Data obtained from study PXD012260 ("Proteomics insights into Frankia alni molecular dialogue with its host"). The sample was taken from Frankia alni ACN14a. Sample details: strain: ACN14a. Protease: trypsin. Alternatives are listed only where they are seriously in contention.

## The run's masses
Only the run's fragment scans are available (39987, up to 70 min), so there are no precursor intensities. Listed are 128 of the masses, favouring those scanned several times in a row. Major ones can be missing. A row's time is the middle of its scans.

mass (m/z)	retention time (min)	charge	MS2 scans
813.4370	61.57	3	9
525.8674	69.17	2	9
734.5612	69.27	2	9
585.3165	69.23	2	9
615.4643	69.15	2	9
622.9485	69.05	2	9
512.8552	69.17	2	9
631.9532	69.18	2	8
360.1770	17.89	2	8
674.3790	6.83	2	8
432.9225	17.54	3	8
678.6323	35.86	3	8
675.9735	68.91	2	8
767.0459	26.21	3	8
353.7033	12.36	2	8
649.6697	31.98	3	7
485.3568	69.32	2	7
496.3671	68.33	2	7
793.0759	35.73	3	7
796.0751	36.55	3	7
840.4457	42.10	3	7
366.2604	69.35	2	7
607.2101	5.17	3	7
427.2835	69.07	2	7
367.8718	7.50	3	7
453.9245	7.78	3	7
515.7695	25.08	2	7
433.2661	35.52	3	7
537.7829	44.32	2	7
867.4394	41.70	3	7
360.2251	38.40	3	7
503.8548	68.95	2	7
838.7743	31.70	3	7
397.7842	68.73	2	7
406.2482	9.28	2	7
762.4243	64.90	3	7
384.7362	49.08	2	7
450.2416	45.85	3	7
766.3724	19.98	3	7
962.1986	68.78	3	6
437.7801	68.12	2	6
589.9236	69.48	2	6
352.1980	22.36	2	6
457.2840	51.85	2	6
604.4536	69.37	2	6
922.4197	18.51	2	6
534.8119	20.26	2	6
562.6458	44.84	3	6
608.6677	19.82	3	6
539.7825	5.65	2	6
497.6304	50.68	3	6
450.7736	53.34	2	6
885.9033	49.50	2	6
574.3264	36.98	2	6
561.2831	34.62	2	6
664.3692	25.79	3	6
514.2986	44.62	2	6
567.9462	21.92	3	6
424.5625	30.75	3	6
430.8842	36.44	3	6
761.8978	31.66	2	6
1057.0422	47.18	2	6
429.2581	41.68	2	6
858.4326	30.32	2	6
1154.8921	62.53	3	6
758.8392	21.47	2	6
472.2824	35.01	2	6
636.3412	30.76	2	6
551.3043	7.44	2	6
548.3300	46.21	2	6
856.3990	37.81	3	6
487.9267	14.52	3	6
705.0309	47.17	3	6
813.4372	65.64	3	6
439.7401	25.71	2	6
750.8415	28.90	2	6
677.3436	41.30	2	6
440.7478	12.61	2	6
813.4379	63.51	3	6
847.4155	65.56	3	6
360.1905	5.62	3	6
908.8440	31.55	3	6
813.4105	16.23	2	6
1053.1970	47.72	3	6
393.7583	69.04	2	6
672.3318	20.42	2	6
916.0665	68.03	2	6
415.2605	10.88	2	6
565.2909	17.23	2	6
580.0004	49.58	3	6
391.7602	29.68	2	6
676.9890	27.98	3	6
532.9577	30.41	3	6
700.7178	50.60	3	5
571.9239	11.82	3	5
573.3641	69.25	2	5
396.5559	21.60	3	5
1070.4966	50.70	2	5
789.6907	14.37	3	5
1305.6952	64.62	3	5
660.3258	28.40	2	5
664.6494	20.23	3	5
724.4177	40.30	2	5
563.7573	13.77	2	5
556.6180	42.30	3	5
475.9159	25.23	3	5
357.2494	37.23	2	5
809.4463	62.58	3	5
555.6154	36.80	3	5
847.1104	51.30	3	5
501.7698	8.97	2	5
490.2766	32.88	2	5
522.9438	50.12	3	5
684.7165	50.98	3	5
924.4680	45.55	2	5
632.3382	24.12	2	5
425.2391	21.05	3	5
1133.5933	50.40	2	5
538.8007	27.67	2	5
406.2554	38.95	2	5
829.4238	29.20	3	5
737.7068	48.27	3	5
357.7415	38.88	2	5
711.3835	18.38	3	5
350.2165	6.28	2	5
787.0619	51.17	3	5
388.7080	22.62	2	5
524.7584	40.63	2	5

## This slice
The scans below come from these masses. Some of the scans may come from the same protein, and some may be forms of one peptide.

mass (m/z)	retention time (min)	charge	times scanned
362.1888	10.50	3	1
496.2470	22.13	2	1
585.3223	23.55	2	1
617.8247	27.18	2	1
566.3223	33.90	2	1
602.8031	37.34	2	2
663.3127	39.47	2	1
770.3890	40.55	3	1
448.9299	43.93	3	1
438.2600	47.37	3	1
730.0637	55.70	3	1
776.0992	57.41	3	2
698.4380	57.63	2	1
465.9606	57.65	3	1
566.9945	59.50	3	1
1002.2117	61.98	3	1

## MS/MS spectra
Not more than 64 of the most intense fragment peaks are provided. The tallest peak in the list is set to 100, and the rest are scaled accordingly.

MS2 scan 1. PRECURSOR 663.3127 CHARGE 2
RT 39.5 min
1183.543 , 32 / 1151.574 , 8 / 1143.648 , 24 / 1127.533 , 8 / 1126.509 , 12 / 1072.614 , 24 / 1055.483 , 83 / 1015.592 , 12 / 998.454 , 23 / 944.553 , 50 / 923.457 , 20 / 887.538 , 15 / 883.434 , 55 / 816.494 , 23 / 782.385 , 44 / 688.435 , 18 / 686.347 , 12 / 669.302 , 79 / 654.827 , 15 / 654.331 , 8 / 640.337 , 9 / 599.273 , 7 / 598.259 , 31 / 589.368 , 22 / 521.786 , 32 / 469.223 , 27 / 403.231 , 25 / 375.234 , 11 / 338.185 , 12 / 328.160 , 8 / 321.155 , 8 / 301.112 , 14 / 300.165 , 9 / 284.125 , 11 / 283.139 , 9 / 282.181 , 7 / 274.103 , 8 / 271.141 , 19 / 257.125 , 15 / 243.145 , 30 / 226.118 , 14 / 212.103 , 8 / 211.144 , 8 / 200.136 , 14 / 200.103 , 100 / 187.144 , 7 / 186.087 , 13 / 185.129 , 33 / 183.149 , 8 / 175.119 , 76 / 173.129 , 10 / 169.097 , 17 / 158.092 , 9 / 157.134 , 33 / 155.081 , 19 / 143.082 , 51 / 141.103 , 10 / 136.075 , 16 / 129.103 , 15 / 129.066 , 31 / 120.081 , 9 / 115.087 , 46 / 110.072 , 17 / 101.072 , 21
Proposed peptide: AAGAGDTLAEMYR
ID confidence: confident
Identified fragments: int. AG-CO (101.07), a2 (115.09), int. AG (129.07), imm(Y) (136.08), b2 (143.08), int. LA-CO (157.13), y1-NH3 (158.09), y1 (175.12), int. LA (185.13), int. GAG (186.09), b3 (200.10), a4 (243.15), int. AGAG (257.13), b4 (271.14), int. GDT (274.10), a5 (300.17), int. GAGD (301.11), y2-NH3 (321.16), b5 (328.16), y2 (338.19), y3 (469.22), y4 (598.26), y5 (669.30), y6 (782.39), y7 (883.43), y8 (998.45), y9 (1055.48), y10 (1126.51), y11 (1183.54)

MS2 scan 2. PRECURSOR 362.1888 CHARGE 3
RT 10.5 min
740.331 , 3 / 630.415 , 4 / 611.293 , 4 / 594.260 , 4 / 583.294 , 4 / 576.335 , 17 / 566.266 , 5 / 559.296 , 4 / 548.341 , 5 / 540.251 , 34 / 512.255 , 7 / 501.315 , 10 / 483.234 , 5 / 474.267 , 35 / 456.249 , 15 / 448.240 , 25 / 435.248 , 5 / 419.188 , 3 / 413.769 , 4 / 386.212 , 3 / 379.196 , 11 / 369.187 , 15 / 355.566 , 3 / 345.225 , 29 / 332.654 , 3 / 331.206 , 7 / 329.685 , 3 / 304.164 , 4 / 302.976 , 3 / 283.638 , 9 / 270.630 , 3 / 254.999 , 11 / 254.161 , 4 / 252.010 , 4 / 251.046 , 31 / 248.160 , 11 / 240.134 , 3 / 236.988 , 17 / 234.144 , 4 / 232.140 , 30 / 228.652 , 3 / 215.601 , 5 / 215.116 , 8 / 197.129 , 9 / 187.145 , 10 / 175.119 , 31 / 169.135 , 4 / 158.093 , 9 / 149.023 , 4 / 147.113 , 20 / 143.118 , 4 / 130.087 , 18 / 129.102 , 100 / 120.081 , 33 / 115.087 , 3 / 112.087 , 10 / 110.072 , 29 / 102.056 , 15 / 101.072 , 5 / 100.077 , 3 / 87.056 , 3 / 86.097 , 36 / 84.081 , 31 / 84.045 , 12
Proposed peptide: RPDNGAELGR
ID confidence: confident
Identified fragments: imm(E-H2O) (84.05), imm(L/I) (86.10), imm(N) (87.06), imm(E) (102.06), imm(R-NH3) (112.09), y1-NH3 (158.09), y1 (175.12), y2-NH3 (215.12), y2 (232.14), b2 (254.16), b5++ (270.63), y3 (345.23), b3 (369.19), y4 (474.27), b4 (483.23), a5 (512.26), b5 (540.25), a6 (583.29), b6-NH3 (594.26), b6 (611.29), b7 (740.33)

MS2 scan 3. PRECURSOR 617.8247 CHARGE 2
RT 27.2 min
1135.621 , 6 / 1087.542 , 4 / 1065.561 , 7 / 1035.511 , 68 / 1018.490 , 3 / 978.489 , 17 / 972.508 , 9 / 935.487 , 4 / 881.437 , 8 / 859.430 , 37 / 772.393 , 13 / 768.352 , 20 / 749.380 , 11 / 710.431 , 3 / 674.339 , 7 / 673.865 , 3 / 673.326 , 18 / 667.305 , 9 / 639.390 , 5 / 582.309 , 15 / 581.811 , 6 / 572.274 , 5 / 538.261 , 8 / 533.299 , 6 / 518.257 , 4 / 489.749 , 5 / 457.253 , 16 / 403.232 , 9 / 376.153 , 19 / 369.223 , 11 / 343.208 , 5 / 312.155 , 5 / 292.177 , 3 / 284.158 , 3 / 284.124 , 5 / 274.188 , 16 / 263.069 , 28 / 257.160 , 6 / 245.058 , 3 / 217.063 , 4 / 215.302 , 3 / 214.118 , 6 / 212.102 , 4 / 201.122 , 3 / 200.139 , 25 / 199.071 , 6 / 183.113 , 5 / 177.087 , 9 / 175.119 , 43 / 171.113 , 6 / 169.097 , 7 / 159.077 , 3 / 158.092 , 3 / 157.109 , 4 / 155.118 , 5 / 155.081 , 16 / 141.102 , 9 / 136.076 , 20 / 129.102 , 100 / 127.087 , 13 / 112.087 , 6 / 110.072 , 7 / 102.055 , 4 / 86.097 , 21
Proposed peptide: AKGPLTETFDR
ID confidence: confident
Identified fragments: imm(L/I) (86.10), imm(E) (102.06), imm(R-NH3) (112.09), y1-H2O (157.11), y1-NH3 (158.09), y1 (175.12), b2-NH3 (183.11), b2 (200.14), b3 (257.16), y8++ (489.75), y9++ (518.26), y4 (538.26), y10++ (582.31), y5 (667.31), y6 (768.35), y7 (881.44), y8 (978.49), y9-NH3 (1018.49), y9 (1035.51)
Likely also present: EGYGPGGPPADAAAAAKPPR (3+), giving y3 (369.22), y6 (639.39), y7 (710.43), y12 (1135.62)

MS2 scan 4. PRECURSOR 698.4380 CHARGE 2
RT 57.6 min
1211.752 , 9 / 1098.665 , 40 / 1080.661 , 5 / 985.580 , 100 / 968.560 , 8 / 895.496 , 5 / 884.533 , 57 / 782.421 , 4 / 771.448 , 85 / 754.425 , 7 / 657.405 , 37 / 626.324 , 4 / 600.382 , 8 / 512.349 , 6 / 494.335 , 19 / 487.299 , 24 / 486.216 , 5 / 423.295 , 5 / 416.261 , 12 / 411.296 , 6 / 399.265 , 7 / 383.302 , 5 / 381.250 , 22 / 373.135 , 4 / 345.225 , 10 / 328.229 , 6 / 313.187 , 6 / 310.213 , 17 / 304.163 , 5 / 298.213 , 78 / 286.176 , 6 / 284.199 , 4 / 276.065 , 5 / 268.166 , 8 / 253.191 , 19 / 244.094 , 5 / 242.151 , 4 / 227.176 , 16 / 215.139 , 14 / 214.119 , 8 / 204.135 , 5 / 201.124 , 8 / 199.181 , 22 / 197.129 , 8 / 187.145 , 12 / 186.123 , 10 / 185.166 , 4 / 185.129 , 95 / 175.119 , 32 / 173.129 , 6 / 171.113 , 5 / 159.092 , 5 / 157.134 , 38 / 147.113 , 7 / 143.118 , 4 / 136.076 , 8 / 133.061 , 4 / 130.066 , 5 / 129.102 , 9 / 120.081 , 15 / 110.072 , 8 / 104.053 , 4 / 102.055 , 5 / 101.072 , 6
Proposed peptide: ALLLTINGIAAGLR
ID confidence: confident
Identified fragments: int. GI-CO (143.12), a2 (157.13), int. GI (171.11), y1 (175.12), b2 (185.13), int. LT-CO (187.15), int. LT-H2O (197.13), int. LL-CO (199.18), int. LT (215.14), int. LL (227.18), int. GIA (242.15), b3 (298.21), int. GIAA (313.19), y3 (345.23), a4 (383.30), b4 (411.30), y4 (416.26), y5 (487.30), b5-H2O (494.34), b5 (512.35), y6 (600.38), y7 (657.41), y8-NH3 (754.43), y8 (771.45), y9 (884.53), y10-NH3 (968.56), y10 (985.58), y11-H2O (1080.66), y11 (1098.67), y12 (1211.75)

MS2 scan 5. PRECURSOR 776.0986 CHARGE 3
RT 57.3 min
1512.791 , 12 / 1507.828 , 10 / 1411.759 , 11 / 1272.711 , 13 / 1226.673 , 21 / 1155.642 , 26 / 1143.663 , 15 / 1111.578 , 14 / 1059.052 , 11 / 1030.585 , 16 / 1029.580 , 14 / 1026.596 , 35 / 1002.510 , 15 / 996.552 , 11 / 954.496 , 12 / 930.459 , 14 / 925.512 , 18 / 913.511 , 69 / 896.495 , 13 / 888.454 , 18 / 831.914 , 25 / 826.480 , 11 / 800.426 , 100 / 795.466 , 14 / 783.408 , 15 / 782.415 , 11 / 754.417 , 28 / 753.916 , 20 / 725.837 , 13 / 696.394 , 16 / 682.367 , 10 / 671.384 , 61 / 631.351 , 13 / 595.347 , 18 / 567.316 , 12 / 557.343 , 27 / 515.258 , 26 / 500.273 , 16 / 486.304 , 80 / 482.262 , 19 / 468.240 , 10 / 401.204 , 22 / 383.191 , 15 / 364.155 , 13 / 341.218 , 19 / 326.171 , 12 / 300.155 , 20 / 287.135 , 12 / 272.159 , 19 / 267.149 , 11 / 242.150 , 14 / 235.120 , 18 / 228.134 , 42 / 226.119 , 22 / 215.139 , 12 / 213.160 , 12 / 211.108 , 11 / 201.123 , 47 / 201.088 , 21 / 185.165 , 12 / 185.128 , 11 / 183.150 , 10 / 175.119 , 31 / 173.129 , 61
Proposed peptide: TVAEVLTVTGQAELLENAPTLR at M+1
ID confidence: confident
Identified fragments: a2 (173.13), y1 (175.12), int. VL-CO (185.17), int. AE (201.09), b2 (201.12), int. VL (213.16), int. LT (215.14), b3 (272.16), int. TGQ (287.14), int. VAE (300.16), b4-H2O (383.19), b4 (401.20), b5-H2O (482.26), y4 (486.30), b5 (500.27), y5 (557.34), b6-H2O (595.35), y6 (671.38), b7-H2O (696.39), y7-H2O (782.42), y7-NH3 (783.41), b8-H2O (795.47), y7 (800.43), y8 (913.51), y9 (1026.60), y10 (1155.64), y11 (1226.67), y13 (1411.76), b15-H2O (1507.83), y14 (1512.79)

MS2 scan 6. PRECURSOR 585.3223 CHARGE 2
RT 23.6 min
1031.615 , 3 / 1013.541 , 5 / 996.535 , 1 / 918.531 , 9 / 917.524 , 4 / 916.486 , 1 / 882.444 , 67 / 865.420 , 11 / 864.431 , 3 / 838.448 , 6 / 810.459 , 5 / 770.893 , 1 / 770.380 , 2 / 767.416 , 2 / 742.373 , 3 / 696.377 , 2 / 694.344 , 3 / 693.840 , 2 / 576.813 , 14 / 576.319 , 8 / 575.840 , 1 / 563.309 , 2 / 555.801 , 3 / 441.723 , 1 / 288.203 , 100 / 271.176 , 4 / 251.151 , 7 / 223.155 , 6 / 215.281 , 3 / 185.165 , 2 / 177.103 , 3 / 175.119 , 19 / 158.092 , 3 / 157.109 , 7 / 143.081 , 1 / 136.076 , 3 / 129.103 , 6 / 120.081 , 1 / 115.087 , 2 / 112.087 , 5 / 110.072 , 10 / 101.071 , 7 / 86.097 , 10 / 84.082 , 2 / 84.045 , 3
Proposed peptide: RPGGTGGLADLR
ID confidence: confident
Identified fragments: imm(L/I) (86.10), imm(R-NH3) (112.09), y1-H2O (157.11), y1-NH3 (158.09), y1 (175.12), y2-NH3 (271.18), y2 (288.20), b10++ (441.72), prec-H2O++ (576.32), prec-NH3++ (576.81), b8 (696.38), b9 (767.42), b10-H2O (864.43), b10-NH3 (865.42), b10 (882.44), y10 (916.49), y11 (1013.54)

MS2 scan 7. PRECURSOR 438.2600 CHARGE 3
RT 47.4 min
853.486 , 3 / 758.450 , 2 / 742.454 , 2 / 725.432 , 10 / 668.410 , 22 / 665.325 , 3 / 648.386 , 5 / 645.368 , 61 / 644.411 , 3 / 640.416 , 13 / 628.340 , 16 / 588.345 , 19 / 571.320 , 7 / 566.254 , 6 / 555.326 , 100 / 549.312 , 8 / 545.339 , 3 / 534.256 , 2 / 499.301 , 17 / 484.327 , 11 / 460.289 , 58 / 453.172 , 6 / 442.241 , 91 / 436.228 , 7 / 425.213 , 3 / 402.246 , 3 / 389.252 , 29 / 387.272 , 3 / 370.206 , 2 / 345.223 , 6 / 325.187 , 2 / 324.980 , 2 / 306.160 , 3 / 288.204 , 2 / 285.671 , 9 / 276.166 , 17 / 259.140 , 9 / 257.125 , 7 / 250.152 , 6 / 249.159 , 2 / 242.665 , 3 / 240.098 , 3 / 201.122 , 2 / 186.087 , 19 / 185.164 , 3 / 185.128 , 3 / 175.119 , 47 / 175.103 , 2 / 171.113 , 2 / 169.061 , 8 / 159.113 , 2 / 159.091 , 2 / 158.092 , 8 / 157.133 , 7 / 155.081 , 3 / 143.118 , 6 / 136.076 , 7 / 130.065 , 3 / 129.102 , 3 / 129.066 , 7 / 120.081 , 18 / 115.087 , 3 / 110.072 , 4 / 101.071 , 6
Proposed peptide: RLGDLLGQALTR
ID confidence: confident
Identified fragments: imm(Q) (101.07), int. LG-CO (143.12), int. AL-CO (157.13), y1-NH3 (158.09), int. LG (171.11), y1 (175.12), int. AL (185.13), int. GQ (186.09), int. GQA (257.13), y2-NH3 (259.14), y2 (276.17), y5-H2O++ (285.67), int. LGQA (370.21), y3 (389.25), b4-NH3 (425.21), b4 (442.24), y4 (460.29), b5 (555.33), y5-NH3 (571.32), y5 (588.35), y6-NH3 (628.34), a6 (640.42), y6 (645.37), b6 (668.41), b7 (725.43), y7 (758.45), b8 (853.49)

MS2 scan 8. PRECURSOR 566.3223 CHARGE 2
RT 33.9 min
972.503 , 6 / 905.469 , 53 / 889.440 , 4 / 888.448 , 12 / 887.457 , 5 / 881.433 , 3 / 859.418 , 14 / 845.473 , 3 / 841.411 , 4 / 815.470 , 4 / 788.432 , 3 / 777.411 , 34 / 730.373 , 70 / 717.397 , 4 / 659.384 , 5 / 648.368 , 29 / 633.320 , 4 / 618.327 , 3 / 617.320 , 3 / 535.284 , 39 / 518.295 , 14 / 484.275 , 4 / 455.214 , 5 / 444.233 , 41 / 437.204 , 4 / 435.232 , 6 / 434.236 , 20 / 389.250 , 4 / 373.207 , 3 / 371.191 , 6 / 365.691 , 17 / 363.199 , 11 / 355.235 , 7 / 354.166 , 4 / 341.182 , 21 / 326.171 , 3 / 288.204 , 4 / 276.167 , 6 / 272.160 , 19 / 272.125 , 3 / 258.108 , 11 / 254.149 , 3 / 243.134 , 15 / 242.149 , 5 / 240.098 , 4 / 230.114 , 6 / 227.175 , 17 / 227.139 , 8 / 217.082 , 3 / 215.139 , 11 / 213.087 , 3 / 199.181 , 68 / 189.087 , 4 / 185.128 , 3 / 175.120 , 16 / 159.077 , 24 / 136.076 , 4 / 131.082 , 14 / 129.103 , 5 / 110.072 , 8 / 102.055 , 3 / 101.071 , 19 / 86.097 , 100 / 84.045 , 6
Proposed peptide: LIQELTASTR
ID confidence: confident
Identified fragments: imm(E-H2O) (84.05), imm(L/I) (86.10), imm(Q) (101.07), imm(E) (102.06), int. AS-CO (131.08), int. AS (159.08), y1 (175.12), int. ST (189.09), a2 (199.18), int. LT (215.14), b2 (227.18), int. QE-CO (230.11), int. QE-H2O (240.10), int. IQ (242.15), int. EL (243.13), int. QE (258.11), y2 (276.17), b3 (355.24), y3 (363.20), int. IQE (371.19), int. LTAS (373.21), y4 (434.24), y8-H2O++ (444.23), b4 (484.28), y5 (535.28), y6 (648.37), y7 (777.41), y8-H2O (887.46), y8-NH3 (888.45), y8 (905.47)

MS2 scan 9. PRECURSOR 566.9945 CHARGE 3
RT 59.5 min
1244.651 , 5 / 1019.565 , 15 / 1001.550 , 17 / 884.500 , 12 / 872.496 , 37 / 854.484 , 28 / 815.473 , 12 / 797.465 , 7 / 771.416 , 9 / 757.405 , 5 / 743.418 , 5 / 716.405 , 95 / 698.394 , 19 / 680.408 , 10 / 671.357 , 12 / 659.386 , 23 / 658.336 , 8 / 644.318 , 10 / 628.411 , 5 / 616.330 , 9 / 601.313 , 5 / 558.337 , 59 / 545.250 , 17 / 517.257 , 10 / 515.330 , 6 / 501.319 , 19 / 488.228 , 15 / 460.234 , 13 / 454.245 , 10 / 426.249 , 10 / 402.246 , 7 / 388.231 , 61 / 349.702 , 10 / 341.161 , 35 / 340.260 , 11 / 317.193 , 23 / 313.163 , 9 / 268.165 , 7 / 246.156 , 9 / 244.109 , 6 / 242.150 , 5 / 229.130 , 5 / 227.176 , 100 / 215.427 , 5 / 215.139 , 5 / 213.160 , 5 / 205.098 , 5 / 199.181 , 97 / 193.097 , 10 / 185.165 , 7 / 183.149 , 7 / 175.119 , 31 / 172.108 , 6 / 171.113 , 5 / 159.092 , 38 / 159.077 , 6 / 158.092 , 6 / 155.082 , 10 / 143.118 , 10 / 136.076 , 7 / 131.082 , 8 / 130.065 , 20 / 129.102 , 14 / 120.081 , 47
Proposed peptide: IILPGWFGVGTGLAAAR
ID confidence: confident
Identified fragments: imm(F) (120.08), int. GT-CO (131.08), int. GL-CO (143.12), int. PG (155.08), y1-NH3 (158.09), int. GT (159.08), imm(W) (159.09), int. GL (171.11), y1 (175.12), a2 (199.18), int. FG (205.10), b2 (227.18), y2-NH3 (229.13), int. GLA (242.15), int. GW (244.11), y2 (246.16), int. LPG (268.17), y3 (317.19), b3 (340.26), int. PGW (341.16), y8-H2O++ (349.70), y4 (388.23), int. LPGW (454.25), int. PGWF (488.23), y5 (501.32), int. PGWFG (545.25), y6 (558.34), int. PGWFGV (644.32), y7 (659.39), y14-H2O++ (671.36), b6 (680.41), y8-H2O (698.39), y8 (716.41), y9-H2O (797.47), y9 (815.47), y10-H2O (854.48), y10 (872.50), b8 (884.50), y11-H2O (1001.55), y11 (1019.57), y13-H2O (1244.65)

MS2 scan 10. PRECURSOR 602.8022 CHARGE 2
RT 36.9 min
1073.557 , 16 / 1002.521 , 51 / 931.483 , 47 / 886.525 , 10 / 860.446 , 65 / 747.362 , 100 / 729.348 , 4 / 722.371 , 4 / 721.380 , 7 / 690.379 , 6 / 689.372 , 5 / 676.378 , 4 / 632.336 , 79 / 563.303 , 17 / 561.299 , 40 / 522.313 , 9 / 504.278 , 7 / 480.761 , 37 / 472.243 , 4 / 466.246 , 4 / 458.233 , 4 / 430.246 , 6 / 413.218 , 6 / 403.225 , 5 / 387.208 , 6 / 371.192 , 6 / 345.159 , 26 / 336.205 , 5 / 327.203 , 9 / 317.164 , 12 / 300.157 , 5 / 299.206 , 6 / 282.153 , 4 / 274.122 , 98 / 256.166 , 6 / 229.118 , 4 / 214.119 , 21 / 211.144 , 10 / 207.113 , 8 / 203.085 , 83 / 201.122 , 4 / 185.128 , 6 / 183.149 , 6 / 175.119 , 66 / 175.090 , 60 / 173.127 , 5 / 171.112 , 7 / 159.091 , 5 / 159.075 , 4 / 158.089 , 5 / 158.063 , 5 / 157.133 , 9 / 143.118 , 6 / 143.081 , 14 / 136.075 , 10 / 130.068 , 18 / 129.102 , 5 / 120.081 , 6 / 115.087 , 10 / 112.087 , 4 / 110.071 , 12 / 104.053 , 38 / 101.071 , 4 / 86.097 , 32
Proposed peptide: MAAALDAGTLDR
ID confidence: confident
Identified fragments: imm(L/I) (86.10), imm(M) (104.05), imm(R-NH3) (112.09), int. AA-CO (115.09), int. AA (143.08), int. AL-CO (157.13), int. GT (159.08), a2 (175.09), y1 (175.12), int. AL (185.13), int. LD-CO (201.12), b2 (203.09), int. AAA (214.12), int. LD (229.12), int. AAL (256.17), b3 (274.12), int. ALD (300.16), a4 (317.16), int. AAAL (327.20), b4 (345.16), int. AALD (371.19), y3 (403.23), y9++ (466.25), y4 (504.28), y5 (561.30), y6 (632.34), y7-H2O (729.35), y7 (747.36), y8 (860.45), y9 (931.48), y10 (1002.52), y11 (1073.56)

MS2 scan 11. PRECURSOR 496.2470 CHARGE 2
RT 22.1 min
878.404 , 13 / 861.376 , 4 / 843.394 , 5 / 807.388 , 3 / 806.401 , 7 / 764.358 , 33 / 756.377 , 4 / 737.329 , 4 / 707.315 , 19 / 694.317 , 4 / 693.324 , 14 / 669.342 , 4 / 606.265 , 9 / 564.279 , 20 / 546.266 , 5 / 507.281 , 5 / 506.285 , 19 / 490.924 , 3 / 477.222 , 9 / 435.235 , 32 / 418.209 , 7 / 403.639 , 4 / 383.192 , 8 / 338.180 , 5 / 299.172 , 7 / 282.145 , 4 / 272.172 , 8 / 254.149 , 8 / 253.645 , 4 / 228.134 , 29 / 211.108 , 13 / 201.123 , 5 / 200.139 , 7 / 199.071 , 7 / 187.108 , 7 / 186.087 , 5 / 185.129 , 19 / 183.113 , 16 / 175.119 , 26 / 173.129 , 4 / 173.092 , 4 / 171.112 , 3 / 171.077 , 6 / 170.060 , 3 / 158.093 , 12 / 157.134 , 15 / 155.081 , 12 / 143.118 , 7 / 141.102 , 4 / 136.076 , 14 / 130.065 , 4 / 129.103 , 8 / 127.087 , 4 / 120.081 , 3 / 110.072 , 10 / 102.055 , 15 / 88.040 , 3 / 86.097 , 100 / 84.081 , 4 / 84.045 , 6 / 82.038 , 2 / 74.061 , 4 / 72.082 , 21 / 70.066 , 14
Proposed peptide: LNAEEPYR
ID confidence: confident
Identified fragments: imm(P) (70.07), imm(E-H2O) (84.05), imm(L/I) (86.10), imm(E) (102.06), imm(Y) (136.08), y1-NH3 (158.09), y1 (175.12), int. NA (186.09), a2 (200.14), b2-NH3 (211.11), b2 (228.13), b3-NH3 (282.15), b3 (299.17), y2 (338.18), y3-NH3 (418.21), y3 (435.24), y4-H2O (546.27), y4 (564.28), y5 (693.32), y6 (764.36), y7-NH3 (861.38), y7 (878.40)

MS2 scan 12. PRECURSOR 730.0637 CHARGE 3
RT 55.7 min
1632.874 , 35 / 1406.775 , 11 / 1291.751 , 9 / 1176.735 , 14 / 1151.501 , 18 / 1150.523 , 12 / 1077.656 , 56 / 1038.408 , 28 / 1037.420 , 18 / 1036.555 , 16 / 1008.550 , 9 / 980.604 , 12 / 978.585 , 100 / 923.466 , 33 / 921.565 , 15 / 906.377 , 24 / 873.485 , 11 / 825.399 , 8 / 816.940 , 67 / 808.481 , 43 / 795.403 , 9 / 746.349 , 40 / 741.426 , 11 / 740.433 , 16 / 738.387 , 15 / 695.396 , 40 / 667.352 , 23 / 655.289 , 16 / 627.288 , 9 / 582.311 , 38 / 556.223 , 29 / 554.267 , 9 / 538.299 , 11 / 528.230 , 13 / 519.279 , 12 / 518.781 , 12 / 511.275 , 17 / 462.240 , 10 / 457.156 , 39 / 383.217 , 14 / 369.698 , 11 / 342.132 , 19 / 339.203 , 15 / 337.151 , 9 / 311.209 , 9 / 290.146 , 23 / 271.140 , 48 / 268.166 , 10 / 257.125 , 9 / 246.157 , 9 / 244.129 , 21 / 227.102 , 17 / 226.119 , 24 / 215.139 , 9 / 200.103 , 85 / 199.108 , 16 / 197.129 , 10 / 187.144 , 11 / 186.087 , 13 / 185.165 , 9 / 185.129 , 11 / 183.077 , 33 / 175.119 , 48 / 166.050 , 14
Proposed peptide: AQAATLPEDDVVGLLLAQHAR
ID confidence: confident
Identified fragments: y1 (175.12), b2-NH3 (183.08), int. LA (185.13), int. TL-CO (187.14), int. TL-H2O (197.13), int. PE-CO (199.11), b2 (200.10), int. TL (215.14), int. AAT-H2O (226.12), int. PE (227.10), int. AAT (244.13), y2 (246.16), b3 (271.14), int. PED (342.13), y3 (383.22), int. PEDD (457.16), y4 (511.28), b6-H2O (538.30), int. PEDDV (556.22), y5 (582.31), y6 (695.40), y7 (808.48), y15++ (816.94), y16++ (873.49), y8 (921.57), y9 (978.59), y10 (1077.66), y12 (1291.75), y13 (1406.78), y15 (1632.87)
Likely also present: DRGGPALAGQLLMC[Carbamidomethyl]PMLDDR (3+), giving y2 (290.15), b6 (554.27), b7 (667.35), b8 (738.39), y6 (746.35), y7 (906.38), b10 (923.47), b11 (1036.56), y8 (1037.42)

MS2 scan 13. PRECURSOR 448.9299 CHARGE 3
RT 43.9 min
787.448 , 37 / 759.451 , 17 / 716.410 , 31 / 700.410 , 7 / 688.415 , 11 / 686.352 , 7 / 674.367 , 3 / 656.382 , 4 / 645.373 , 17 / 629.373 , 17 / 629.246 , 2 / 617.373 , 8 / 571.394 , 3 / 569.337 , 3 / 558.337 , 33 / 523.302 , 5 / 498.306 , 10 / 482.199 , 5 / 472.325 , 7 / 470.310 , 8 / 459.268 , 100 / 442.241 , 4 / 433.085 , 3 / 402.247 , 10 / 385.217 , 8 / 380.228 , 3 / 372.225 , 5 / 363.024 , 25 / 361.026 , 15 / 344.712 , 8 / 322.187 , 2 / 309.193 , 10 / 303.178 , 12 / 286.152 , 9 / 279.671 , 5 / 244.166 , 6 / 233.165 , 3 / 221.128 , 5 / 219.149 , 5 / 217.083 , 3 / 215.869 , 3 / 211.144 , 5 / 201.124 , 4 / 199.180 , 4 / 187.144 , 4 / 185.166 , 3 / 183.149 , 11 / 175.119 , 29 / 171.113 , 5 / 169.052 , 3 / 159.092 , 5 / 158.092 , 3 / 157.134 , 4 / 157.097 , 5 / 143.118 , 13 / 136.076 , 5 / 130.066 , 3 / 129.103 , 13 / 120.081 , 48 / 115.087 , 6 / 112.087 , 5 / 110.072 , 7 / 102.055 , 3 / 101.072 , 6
Proposed peptide: IRDLFAAVGVQR
ID confidence: confident
Identified fragments: imm(Q) (101.07), imm(R-NH3) (112.09), imm(F) (120.08), int. VG-CO (129.10), int. AV-CO (143.12), int. VG (157.10), y1-NH3 (158.09), int. AV (171.11), y1 (175.12), y5++ (279.67), y2-NH3 (286.15), y2 (303.18), b3 (385.22), y3 (402.25), y4-NH3 (442.24), y4 (459.27), a4 (470.31), b4 (498.31), y5 (558.34), y6 (629.37), b5 (645.37), a6 (688.42), y7 (700.41), b6 (716.41), a7 (759.45), b7 (787.45)

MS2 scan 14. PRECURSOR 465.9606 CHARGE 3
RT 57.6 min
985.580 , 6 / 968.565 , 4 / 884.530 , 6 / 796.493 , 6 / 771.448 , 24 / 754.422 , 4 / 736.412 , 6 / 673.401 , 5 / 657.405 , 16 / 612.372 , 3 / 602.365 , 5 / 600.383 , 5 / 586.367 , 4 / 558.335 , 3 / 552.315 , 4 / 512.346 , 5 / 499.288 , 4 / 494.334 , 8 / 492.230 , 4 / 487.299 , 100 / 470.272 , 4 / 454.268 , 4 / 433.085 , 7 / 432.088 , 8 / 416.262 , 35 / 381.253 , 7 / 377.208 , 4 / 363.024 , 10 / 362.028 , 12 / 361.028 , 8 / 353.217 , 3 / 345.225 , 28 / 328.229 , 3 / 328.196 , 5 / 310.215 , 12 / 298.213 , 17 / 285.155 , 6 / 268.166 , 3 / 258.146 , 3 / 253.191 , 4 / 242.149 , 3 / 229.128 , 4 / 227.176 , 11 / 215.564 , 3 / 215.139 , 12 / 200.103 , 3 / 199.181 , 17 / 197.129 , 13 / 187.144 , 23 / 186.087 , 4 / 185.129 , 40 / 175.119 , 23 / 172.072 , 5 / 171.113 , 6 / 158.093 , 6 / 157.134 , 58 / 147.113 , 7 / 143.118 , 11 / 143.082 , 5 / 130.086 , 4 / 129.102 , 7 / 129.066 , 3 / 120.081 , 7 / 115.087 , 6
Same neutral mass as scan 4, in a different charge state and at about the same time. Shared peaks include that scan's y3, y4, y5, y6, y7, y8, y9 and y10.
Proposed peptide: ALLLTINGIAAGLR
ID confidence: confident
Identified fragments: int. AA-CO (115.09), int. AG (129.07), int. AA (143.08), int. GI-CO (143.12), a2 (157.13), y1-NH3 (158.09), int. GI (171.11), int. NG (172.07), y1 (175.12), b2 (185.13), int. LT-CO (187.14), int. LT-H2O (197.13), int. LL-CO (199.18), int. AAG (200.10), int. LT (215.14), int. LL (227.18), int. GIA (242.15), int. ING (285.16), b3 (298.21), y3-NH3 (328.20), y3 (345.23), y4 (416.26), y5-NH3 (470.27), y5 (487.30), b5-H2O (494.33), b5 (512.35), y6 (600.38), y7 (657.41), y8-NH3 (754.42), y8 (771.45), b8 (796.49), y9 (884.53), y10 (985.58)

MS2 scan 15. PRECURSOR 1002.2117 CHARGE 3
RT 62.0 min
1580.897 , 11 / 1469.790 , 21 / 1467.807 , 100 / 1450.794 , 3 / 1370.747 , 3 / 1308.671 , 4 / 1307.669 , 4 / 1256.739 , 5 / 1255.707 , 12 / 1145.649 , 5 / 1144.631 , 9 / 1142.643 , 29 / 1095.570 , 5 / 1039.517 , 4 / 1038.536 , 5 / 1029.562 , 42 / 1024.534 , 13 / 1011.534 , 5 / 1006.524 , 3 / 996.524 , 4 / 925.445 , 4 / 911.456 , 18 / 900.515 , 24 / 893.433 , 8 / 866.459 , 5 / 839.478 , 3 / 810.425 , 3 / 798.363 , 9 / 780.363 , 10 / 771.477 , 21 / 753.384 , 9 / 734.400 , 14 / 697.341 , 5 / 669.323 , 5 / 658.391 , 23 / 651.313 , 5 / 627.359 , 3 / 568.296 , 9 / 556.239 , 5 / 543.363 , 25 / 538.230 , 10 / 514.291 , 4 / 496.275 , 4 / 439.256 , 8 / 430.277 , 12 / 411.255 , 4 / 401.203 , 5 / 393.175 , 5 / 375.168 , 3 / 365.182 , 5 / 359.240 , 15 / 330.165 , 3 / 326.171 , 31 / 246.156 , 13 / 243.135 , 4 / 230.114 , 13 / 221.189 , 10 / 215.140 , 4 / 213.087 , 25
Proposed peptide: SAAYYLELIATEVLPDLLEELDLALAR
ID confidence: confident
Identified fragments: int. PD (213.09), int. LE-CO (215.14), b3 (230.11), int. LE (243.14), y2 (246.16), int. LPD (326.17), int. TEV (330.17), y3 (359.24), a4 (365.18), b4-H2O (375.17), b4 (393.18), int. ATEV (401.20), y4 (430.28), int. EVLP (439.26), b5-H2O (538.23), y5 (543.36), b5 (556.24), int. PDLLE (568.30), b6-H2O (651.31), y6 (658.39), b6 (669.32), int. PDLLEE (697.34), y13++ (734.40), y7 (771.48), b7-H2O (780.36), b7 (798.36), b8-H2O (893.43), y8 (900.52), b8 (911.46), prec-NH3+++ (996.52), b9-H2O (1006.52), y9-H2O (1011.53), b9 (1024.53), y9 (1029.56), b10 (1095.57), y10 (1142.64), y11 (1255.71), b12-H2O (1307.67), b12-H2O M+1 (1308.67), y12 (1370.75), y13-NH3 (1450.79), y13 (1467.81), y14 (1580.90)

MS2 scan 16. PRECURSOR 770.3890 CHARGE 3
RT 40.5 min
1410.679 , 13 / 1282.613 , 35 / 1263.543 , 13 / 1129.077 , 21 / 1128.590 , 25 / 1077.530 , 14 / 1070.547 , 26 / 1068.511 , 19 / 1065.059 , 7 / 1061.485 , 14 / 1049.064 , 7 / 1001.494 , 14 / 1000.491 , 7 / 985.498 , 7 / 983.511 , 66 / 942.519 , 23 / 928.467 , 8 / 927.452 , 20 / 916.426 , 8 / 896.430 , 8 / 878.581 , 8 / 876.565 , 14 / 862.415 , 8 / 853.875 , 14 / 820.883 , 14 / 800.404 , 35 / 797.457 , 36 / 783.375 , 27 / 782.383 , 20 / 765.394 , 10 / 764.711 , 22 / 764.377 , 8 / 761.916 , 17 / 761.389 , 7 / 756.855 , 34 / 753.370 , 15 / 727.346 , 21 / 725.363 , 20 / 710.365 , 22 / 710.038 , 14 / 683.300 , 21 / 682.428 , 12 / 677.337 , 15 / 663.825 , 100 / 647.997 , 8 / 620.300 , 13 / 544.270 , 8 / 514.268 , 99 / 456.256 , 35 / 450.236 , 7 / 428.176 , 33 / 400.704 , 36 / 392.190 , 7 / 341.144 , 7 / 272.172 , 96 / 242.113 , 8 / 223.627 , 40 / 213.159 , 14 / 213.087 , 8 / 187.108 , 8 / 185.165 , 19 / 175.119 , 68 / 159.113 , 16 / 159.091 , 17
Proposed peptide: RIADLLDADSPDGAVPAADRDR
ID confidence: probable
Identified fragments: y1 (175.12), int. PD (213.09), y3++ (223.63), int. PDGA (341.14), y7-NH3++ (392.19), y7++ (400.70), y8++ (450.24), b4 (456.26), y10++ (514.27), y12++ (620.30), y13++ (663.83), b6 (682.43), y15++ (756.86), prec-H2O+++ (764.38), prec-NH3+++ (764.71), y7-H2O (782.38), y7-NH3 (783.38), b7 (797.46), y7 (800.40), y18++ (927.45), b9 (983.51), b20-H2O++ (1001.49), y21-NH3++ (1068.51), b10 (1070.55), b12 (1282.61), b14 (1410.68)

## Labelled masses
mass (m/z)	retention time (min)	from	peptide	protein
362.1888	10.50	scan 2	RPDNGAELGR	argE
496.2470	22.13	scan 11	LNAEEPYR	argE
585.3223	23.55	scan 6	RPGGTGGLADLR	argE
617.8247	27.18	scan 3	AKGPLTETFDR	argE
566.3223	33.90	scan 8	LIQELTASTR	argE
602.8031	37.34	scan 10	MAAALDAGTLDR	argE
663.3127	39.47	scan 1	AAGAGDTLAEMYR	argE
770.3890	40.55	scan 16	RIADLLDADSPDGAVPAADRDR	argE
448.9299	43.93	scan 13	IRDLFAAVGVQR	Hemerythrin-like domain-containing protein (Q0RKS3)
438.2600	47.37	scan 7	RLGDLLGQALTR	argE
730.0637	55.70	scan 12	AQAATLPEDDVVGLLLAQHAR	Hemerythrin-like domain-containing protein (Q0RKS3)
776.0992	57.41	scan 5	TVAEVLTVTGQAELLENAPTLR at M+1	argE
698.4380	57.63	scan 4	ALLLTINGIAAGLR	argE
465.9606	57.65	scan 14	ALLLTINGIAAGLR	argE
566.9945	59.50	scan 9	IILPGWFGVGTGLAAAR	argE
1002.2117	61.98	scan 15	SAAYYLELIATEVLPDLLEELDLALAR	argE

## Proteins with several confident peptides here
- Scans 1, 2, 3, 4, 5, 6, 7, 8, 9, 10, 11, 14, 15 and 16: 13 peptides of Phosphoenolpyruvate carboxylase (argE, Q0RT35). These scans cover residues 77-88, 107-116, 156-178, 212-233, 264-290, 345-354, 383-390, 800-811, 824-853, 903-924 and 962-975 of its 978 residues.
- Scans 12 and 13: 2 peptides of Hemerythrin-like domain-containing protein (FRAAL3238, Q0RKS3). These scans cover residues 11-43 of its 193 residues.